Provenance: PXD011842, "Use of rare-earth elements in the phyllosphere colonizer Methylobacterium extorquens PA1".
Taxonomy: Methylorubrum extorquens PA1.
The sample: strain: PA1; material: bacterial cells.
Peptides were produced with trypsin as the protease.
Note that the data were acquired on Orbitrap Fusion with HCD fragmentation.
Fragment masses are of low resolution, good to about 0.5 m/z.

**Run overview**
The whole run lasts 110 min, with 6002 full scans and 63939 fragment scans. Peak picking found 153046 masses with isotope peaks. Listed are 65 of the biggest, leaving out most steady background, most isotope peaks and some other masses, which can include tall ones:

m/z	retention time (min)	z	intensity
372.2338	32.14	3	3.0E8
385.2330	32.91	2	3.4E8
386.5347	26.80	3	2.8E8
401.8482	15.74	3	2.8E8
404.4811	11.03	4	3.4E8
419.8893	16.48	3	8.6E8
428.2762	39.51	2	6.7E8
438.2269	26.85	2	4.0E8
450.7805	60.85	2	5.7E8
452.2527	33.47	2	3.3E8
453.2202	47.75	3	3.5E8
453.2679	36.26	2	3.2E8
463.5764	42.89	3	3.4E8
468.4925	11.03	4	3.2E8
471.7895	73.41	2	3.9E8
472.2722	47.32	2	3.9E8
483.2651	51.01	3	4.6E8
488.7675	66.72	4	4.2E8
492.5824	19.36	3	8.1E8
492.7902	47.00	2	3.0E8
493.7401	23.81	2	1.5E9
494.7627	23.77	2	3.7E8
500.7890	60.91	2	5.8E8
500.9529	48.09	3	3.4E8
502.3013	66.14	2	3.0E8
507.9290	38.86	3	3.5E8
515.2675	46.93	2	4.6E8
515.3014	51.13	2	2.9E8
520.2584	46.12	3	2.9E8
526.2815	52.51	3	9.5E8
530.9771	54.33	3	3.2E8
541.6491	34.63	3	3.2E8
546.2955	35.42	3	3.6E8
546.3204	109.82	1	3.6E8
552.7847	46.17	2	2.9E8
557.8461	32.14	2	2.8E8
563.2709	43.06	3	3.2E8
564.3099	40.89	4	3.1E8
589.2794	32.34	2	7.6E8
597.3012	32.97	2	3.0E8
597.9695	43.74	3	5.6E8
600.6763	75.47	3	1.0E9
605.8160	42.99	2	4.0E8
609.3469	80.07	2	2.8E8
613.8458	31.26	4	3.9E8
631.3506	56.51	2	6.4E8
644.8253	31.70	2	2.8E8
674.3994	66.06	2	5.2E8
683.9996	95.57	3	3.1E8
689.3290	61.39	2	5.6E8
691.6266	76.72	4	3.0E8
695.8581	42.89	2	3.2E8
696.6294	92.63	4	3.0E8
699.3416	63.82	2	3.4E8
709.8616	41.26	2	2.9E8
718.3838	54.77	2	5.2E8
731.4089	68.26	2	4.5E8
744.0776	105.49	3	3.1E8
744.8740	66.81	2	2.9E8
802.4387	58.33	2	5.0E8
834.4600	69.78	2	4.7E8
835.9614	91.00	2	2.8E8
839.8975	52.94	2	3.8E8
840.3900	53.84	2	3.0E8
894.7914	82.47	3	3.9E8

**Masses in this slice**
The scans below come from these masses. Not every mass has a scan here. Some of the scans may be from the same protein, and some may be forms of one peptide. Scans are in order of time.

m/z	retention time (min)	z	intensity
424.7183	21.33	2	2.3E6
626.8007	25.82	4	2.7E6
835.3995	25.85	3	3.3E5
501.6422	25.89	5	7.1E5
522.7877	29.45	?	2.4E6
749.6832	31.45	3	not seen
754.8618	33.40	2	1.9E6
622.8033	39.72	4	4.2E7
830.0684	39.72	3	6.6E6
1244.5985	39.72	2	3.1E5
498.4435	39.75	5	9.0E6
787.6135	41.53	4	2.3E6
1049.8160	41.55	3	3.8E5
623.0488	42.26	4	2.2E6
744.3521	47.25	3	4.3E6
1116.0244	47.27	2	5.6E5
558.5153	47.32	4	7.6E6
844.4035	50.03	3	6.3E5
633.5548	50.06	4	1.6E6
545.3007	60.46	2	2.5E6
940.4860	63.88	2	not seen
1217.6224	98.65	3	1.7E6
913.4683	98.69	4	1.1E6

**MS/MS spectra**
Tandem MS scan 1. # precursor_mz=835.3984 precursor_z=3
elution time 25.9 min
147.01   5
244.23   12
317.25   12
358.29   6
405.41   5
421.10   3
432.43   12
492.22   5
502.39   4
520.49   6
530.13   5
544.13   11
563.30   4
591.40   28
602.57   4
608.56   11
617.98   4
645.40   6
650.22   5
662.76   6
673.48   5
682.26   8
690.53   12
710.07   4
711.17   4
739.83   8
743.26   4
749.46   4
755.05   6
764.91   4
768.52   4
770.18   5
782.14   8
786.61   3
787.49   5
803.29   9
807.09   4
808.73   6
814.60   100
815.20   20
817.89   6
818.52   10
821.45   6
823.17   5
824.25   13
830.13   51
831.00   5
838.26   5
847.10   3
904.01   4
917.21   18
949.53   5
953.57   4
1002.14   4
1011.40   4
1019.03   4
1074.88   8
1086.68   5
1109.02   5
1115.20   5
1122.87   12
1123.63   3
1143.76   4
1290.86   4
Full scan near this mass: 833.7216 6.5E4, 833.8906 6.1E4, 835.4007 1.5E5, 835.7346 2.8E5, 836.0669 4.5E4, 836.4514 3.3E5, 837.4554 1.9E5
Best match: TREGNDLYHEM(ox)IESNVNKNPK
Match probability: 98%
Identified fragments: y1 at 147.01, y2 at 244.23, y3 at 358.29, b9^2+ at 544.13, b10^2+ at 608.56, y12^2+ at 710.07, b13^2+ at 803.29, b8 at 949.53, b9 at 1086.68

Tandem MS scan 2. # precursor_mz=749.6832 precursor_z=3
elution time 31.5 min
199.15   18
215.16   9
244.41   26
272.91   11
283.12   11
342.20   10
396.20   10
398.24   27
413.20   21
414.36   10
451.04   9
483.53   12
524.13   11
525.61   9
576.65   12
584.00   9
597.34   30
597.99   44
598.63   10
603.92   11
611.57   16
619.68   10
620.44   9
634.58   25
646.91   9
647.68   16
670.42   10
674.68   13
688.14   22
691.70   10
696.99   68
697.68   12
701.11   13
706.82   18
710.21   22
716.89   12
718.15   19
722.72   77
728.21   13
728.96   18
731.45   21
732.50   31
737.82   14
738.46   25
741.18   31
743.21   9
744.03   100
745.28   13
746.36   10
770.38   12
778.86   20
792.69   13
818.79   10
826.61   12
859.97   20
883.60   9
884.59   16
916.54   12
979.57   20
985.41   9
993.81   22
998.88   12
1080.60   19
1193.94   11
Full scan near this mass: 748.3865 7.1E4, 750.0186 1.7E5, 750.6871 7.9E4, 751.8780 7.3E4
Best match: EGNDLYHEM(ox)IESNVNKNPK
Match probability: 90%
Identified fragments: b3-H2O at 283.12, y15^3+ at 611.57, y18^3+ at 706.82, y12^2+ at 710.21, b12^2+ at 718.15, precursor-H2O^3+ at 744.03, y13^2+ at 778.86, y14^2+ at 859.97, y15^2+ at 916.54

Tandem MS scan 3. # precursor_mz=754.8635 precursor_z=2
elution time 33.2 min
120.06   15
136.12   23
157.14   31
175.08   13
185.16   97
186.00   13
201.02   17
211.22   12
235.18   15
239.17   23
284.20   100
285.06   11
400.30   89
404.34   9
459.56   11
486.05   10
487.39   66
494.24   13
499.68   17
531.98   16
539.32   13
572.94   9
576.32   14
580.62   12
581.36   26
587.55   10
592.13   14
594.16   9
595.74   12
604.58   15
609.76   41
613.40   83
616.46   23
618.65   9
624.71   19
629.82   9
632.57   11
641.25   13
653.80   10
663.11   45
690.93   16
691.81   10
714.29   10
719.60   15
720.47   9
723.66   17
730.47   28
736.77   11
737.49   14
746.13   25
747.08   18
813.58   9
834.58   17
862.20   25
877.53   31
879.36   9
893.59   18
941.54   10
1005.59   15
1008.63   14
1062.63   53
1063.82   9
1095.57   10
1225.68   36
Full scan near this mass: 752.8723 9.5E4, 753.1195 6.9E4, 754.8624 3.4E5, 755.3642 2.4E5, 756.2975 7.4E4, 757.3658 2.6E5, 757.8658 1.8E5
Best match: ALVYGQM(ox)NESPGAR
Match probability: 99%
Identified fragments: immonium Y at 136.12, a2 or y1-H2O at 157.14, b2 at 185.16, b3 at 284.20, y4 at 400.30, y5 at 487.39, y10^2+ at 531.98, y11^2+ at 613.40, y6 at 616.46, b6 at 632.57, y12^2+ at 663.11, y13^2+ at 719.60, y7 at 730.47, precursor-H2O^2+ at 746.13, y8 at 877.53, b8 at 893.59, y9 at 1005.59, y10 at 1062.63, y10 isotope at 1063.82, y11 at 1225.68

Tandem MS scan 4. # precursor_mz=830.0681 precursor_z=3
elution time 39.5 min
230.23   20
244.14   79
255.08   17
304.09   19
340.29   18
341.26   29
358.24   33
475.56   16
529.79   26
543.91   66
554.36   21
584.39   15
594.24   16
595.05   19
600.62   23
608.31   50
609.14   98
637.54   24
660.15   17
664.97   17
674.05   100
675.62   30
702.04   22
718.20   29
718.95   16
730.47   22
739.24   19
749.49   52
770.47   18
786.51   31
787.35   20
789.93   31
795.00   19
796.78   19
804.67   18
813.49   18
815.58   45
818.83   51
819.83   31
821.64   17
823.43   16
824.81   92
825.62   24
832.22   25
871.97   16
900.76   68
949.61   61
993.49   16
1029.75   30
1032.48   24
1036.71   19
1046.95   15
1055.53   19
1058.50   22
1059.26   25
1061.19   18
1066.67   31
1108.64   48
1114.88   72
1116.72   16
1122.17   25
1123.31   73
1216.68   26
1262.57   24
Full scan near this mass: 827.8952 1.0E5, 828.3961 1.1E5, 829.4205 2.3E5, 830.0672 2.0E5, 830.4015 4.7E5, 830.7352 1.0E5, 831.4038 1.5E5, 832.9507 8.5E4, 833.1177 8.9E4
Against scan 1, this peptide measures about 15.99 Da lighter. The peaks in common include scan 1's b8, b9^2+, b10^2+, y2 and y3. Moved by the same mass, divided by the ion's charge: that scan's b13^2+ to 795.00, y12^2+ to 702.04.
Best match: TREGNDLYHEMIESNVNKNPK
Match probability: 99%
Identified fragments: a2 at 230.23, y2 at 244.14, y3-H2O at 340.29, y3 at 358.24, b8^2+ at 475.56, b9^2+ at 543.91, y5 at 600.62, b10^2+ at 608.31, y11^2+ at 637.54, b11-H2O^2+ at 664.97, b11^2+ at 674.05, y12^2+ at 702.04, b12^2+ at 730.47, b19^3+ at 749.49, y13^2+ at 770.47, b7 at 786.51, b7 isotope at 787.35, b13^2+ at 795.00, y7 at 813.49, y8 at 900.76, b8 at 949.61, y9 at 1029.75, b19^2+ at 1123.31

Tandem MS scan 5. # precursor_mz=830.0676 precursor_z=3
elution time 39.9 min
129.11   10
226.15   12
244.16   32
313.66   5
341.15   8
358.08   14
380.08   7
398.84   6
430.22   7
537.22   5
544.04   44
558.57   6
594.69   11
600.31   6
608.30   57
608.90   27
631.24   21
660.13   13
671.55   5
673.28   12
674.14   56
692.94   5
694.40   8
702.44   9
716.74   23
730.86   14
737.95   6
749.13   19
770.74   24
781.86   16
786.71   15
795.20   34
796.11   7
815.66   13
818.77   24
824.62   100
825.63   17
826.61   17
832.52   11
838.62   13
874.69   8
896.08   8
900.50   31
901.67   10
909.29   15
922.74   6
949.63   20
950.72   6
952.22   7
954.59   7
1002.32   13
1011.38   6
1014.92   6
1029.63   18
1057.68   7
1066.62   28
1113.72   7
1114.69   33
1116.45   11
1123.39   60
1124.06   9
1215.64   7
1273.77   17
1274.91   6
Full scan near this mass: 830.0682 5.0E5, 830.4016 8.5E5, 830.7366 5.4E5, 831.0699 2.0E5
Same precursor as scan 4 and at about the same time. The peaks in common include scan 4's b13^2+, b19^2+, b19^3+, y2, y3, y8, y9 and y13^2+.
Best match: TREGNDLYHEMIESNVNKNPK
Match probability: 99%
Identified fragments: y1-H2O at 129.11, y2-H2O at 226.15, y2 at 244.16, y3 at 358.08, b9^2+ at 544.04, b5 at 558.57, b10^2+ at 608.30, b6 at 673.28, b11^2+ at 674.14, y12-H2O^2+ at 692.94, b19^3+ at 749.13, y13^2+ at 770.74, b13^2+ at 795.20, b14^2+ at 838.62, y8 at 900.50, y8 isotope at 901.67, b8 at 949.63, b8 isotope at 950.72, b17^2+ at 1002.32, y9 at 1029.63, y19^2+ at 1116.45, b19^2+ at 1123.39, b10 at 1215.64, y11 at 1273.77, y11 isotope at 1274.91

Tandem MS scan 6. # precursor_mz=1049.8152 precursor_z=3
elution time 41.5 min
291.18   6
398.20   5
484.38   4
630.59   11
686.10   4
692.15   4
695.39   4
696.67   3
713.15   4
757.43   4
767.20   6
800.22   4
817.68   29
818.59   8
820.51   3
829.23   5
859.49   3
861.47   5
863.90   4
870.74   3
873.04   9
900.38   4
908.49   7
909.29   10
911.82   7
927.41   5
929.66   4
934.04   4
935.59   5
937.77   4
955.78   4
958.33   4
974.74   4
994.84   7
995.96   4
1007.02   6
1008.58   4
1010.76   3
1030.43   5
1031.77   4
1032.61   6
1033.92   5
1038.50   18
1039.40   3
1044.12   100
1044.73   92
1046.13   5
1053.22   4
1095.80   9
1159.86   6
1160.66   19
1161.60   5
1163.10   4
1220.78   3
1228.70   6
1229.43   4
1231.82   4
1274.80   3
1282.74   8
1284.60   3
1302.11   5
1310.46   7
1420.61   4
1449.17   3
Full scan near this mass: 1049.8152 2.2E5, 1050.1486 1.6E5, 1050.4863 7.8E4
Best match: EGNDLYHEMIESNVNKNPKENGGSAEGSK
Match probability: 90%
Identified fragments: y3 at 291.18, b4-H2O at 398.20, b7 at 829.23, b15^2+ at 873.04, y18^2+ at 909.29, y10 at 935.59, b8 at 958.33, precursor-H2O^3+ at 1044.12, y21^2+ at 1095.80, y12 at 1160.66, y12 isotope at 1161.60, y13 at 1274.80

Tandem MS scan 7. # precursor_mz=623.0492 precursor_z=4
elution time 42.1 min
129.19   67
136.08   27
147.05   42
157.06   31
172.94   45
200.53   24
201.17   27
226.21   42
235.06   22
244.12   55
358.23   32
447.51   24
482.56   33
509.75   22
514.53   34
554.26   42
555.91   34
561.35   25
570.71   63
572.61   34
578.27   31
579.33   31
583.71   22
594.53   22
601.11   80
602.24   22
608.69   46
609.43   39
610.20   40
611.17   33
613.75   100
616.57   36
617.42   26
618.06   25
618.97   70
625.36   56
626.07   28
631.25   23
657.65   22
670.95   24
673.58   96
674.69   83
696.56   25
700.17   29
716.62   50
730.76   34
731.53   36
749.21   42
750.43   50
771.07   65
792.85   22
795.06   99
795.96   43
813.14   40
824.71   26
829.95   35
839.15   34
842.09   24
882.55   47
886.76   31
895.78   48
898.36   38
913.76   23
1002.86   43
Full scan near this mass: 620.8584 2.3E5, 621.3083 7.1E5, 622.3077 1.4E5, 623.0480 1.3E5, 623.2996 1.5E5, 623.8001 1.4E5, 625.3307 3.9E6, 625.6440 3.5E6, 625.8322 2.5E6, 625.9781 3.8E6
Best match: TREGNDLYHEMIESNVN(deam)KNPK
Match probability: 30%
Lower-ranked matches: TREGN(deam)DLYHEMIESNVNKNPK (prob. 25%); TREGNDLYHEMIESNVNKN(deam)PK (prob. 5%); TREGNDLYHEMIESN(deam)VNKNPK (prob. 5%); none of these (prob. 35%)
Localization is not certain.
Identified fragments, assuming the first: immonium Y at 136.08, y1 at 147.05, y2 at 244.12, y3 at 358.23, y13^3+ at 514.53, y10^2+ at 572.61, y5 at 601.11, y5 isotope at 602.24, b10^2+ at 608.69, y6 at 700.17, b12^2+ at 730.76, y13^2+ at 771.07, b13^2+ at 795.06, b15^2+ at 895.78, b17^2+ at 1002.86

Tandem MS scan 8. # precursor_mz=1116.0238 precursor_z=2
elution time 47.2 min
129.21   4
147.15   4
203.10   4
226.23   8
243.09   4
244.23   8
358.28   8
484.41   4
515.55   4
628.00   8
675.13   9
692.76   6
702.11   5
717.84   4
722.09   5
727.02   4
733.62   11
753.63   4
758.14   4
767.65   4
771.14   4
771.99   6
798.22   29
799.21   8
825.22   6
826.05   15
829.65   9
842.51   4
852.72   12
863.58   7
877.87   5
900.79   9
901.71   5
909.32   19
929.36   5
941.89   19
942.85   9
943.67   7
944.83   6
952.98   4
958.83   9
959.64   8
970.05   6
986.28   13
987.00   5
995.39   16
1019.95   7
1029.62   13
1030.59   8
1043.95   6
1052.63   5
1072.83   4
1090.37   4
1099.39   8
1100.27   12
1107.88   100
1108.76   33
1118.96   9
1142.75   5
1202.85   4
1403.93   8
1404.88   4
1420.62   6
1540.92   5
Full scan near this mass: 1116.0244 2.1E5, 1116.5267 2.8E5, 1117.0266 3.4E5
Against scan 5, this peptide measures about 257.15 Da lighter. The peaks in common include that scan's y2, y3, y8 and y9. Shifted by that mass: scan 5's b10 to 958.83 (b8 here).
Best match: EGNDLYHEMIESNVNKNPK
Match probability: 98%
Identified fragments: y1-H2O at 129.21, y1 at 147.15, y2-H2O at 226.23, y2 at 244.23, y3 at 358.28, y9^2+ at 515.55, y12^2+ at 702.11, b7 at 829.65, y8 at 900.79, y8 isotope at 901.71, b8 at 958.83, y9 at 1029.62, y9 isotope at 1030.59, y10 at 1142.75, b10 at 1202.85

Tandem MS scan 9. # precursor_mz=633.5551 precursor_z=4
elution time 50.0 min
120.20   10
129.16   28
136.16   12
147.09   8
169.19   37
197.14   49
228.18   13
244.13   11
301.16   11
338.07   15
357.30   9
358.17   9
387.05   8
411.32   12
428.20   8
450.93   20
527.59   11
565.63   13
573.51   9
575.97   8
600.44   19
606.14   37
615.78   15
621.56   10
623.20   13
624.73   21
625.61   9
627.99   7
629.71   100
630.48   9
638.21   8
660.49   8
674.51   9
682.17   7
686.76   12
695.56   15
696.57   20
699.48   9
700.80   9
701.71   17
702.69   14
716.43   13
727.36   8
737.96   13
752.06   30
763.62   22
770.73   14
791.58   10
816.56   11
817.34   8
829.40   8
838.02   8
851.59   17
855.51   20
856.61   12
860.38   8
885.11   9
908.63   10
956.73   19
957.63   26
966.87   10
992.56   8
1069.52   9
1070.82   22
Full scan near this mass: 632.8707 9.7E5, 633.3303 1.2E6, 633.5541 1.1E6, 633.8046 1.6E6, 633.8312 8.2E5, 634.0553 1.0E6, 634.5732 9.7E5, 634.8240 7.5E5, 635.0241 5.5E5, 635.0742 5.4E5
Best match: unknown

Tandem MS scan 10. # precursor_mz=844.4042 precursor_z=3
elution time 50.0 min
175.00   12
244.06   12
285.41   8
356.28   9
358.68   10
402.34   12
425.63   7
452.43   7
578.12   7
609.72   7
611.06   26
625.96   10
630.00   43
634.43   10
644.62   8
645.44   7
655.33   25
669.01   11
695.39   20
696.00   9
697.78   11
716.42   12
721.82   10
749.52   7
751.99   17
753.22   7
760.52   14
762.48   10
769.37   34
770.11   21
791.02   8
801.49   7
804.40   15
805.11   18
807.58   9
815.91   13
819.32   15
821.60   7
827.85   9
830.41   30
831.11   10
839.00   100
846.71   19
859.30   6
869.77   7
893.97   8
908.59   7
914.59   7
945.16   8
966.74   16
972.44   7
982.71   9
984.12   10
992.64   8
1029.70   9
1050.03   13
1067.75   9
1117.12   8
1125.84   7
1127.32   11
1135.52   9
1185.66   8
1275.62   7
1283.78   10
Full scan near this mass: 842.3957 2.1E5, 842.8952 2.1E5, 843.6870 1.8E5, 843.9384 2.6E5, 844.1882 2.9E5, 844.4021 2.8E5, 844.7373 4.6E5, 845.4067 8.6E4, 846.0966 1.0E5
Best match: no confident match

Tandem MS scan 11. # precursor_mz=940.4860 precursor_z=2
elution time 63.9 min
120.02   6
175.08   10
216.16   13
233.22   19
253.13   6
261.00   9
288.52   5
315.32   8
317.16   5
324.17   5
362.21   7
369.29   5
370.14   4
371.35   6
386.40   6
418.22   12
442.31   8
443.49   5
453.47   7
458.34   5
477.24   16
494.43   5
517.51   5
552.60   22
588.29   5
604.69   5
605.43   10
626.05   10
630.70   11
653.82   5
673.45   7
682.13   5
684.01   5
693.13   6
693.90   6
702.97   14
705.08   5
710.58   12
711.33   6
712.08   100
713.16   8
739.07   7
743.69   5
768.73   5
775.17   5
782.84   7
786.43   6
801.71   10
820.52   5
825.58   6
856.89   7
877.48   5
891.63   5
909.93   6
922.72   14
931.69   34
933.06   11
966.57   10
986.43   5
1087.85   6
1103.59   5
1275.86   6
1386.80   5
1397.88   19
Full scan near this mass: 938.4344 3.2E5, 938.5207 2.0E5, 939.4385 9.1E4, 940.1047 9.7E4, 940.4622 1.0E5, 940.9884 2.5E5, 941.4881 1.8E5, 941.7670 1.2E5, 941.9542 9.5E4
Best match: PYTDQSTESQILVTGIK
Match probability: 99%
Identified fragments: a2 at 233.22, b2 at 261.00, y3 at 317.16, b3 at 362.21, y4 at 418.22, b4 at 477.24, y5 at 517.51, b5-NH3 at 588.29, b5 at 605.43, y6 at 630.70, y7 at 743.69, y15-H2O^2+ at 801.71, precursor-H2O^2+ at 931.69, y10 at 1087.85, y12 at 1275.86, y13-NH3 at 1386.80

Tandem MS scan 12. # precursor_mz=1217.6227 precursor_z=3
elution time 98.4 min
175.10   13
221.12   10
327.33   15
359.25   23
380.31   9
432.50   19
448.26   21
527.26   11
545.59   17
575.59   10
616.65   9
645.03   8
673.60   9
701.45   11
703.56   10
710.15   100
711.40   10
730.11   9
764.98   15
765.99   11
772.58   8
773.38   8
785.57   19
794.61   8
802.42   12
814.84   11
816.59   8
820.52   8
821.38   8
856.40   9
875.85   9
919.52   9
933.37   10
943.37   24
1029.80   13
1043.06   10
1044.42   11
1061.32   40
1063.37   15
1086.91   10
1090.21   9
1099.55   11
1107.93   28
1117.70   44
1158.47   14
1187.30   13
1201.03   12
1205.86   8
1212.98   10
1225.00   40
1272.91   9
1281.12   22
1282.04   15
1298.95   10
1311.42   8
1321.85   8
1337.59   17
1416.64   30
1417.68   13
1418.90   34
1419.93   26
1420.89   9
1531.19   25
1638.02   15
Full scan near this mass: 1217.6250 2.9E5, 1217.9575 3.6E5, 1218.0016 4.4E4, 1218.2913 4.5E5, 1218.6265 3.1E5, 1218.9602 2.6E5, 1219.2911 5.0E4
Best match: FTQAGSEVSALLGRIPSAVGYQPTLSTDMGALQER
Match probability: 99%
Identified fragments: y3 at 432.50, y4 at 545.59, y5 at 616.65, y6 at 673.60, b7-H2O at 703.56, b16^2+ at 814.84, b8 at 820.52, y8 at 919.52, b19^2+ at 943.37, y20^2+ at 1061.32, y10 at 1107.93, b25^2+ at 1272.91, y24^2+ at 1281.12, y12 at 1321.85, y25^2+ at 1337.59, y27^2+ at 1416.64, y13 at 1418.90, y13 isotope at 1419.93, y32^2+ at 1638.02

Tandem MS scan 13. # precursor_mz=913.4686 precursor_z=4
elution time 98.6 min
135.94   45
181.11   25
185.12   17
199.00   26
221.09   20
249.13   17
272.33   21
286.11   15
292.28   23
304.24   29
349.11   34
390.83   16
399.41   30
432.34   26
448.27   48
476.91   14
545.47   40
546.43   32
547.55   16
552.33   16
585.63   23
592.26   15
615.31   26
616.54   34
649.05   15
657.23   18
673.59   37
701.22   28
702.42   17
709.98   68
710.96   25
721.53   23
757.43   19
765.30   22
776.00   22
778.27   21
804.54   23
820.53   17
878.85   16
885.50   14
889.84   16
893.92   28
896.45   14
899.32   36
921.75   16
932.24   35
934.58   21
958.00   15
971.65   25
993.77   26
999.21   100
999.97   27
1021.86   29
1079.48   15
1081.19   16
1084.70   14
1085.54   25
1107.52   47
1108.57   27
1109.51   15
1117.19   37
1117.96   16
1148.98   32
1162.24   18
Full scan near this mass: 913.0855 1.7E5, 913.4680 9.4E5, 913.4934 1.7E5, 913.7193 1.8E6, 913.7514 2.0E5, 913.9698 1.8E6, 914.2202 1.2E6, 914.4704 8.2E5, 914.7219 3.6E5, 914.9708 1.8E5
The same neutral mass as scan 12, at another charge and at about the same time. Shared peaks include scan 12's b8, y3, y4, y5, y6 and y10.
Best match: FTQAGSEVSALLGRIPSAVGYQPTLSTDMGALQER
Match probability: 90%
Identified fragments: immonium Y at 135.94, b2 at 249.13, y2 at 304.24, a3 at 349.11, y3 at 432.34, b4 at 448.27, y4 at 545.47, b6 at 592.26, y5 at 616.54, y6 at 673.59, b7 at 721.53, y7 at 804.54, b8 at 820.53, b18^2+ at 893.92, b20^2+ at 971.65, y10 at 1107.52, y10 isotope at 1108.57, b22^2+ at 1117.19

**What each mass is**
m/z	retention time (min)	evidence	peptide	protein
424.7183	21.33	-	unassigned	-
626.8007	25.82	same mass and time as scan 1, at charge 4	TREGNDLYHEM(ox)IESNVNKNPK	atpD
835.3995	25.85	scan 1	TREGNDLYHEM(ox)IESNVNKNPK	atpD
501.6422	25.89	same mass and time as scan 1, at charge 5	TREGNDLYHEM(ox)IESNVNKNPK	atpD
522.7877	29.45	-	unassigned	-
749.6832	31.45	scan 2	EGNDLYHEM(ox)IESNVNKNPK	atpD
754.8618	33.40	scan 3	ALVYGQM(ox)NESPGAR	atpD
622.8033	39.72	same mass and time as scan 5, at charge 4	TREGNDLYHEMIESNVNKNPK	atpD
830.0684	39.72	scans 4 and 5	TREGNDLYHEMIESNVNKNPK	atpD
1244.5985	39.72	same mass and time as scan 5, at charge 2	TREGNDLYHEMIESNVNKNPK	atpD
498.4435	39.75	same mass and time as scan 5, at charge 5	TREGNDLYHEMIESNVNKNPK	atpD
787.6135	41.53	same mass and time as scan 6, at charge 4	EGNDLYHEMIESNVNKNPKENGGSAEGSK	atpD
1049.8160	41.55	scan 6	EGNDLYHEMIESNVNKNPKENGGSAEGSK	atpD
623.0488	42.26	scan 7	TREGNDLYHEMIESNVN(deam)KNPK (only a guess)	atpD, if the peptide is right
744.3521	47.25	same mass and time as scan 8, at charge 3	EGNDLYHEMIESNVNKNPK	atpD
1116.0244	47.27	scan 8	EGNDLYHEMIESNVNKNPK	atpD
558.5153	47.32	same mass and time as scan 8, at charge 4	EGNDLYHEMIESNVNKNPK	atpD
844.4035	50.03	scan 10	unassigned	-
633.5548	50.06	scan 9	unassigned	-
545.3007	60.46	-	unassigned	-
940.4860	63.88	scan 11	PYTDQSTESQILVTGIK	atpD
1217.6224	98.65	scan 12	FTQAGSEVSALLGRIPSAVGYQPTLSTDMGALQER	atpD
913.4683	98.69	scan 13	FTQAGSEVSALLGRIPSAVGYQPTLSTDMGALQER	atpD

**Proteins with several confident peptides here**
- Scans 1, 2, 3, 4, 5, 6, 8, 11, 12 and 13: 6 peptides of ATP synthase subunit beta (atpD, A0A1S1P256, Methylorubrum extorquens). These scans cover residues 126-142, 194-224, 226-239 and 270-304 of its 485 residues. Scan 7 may belong here too.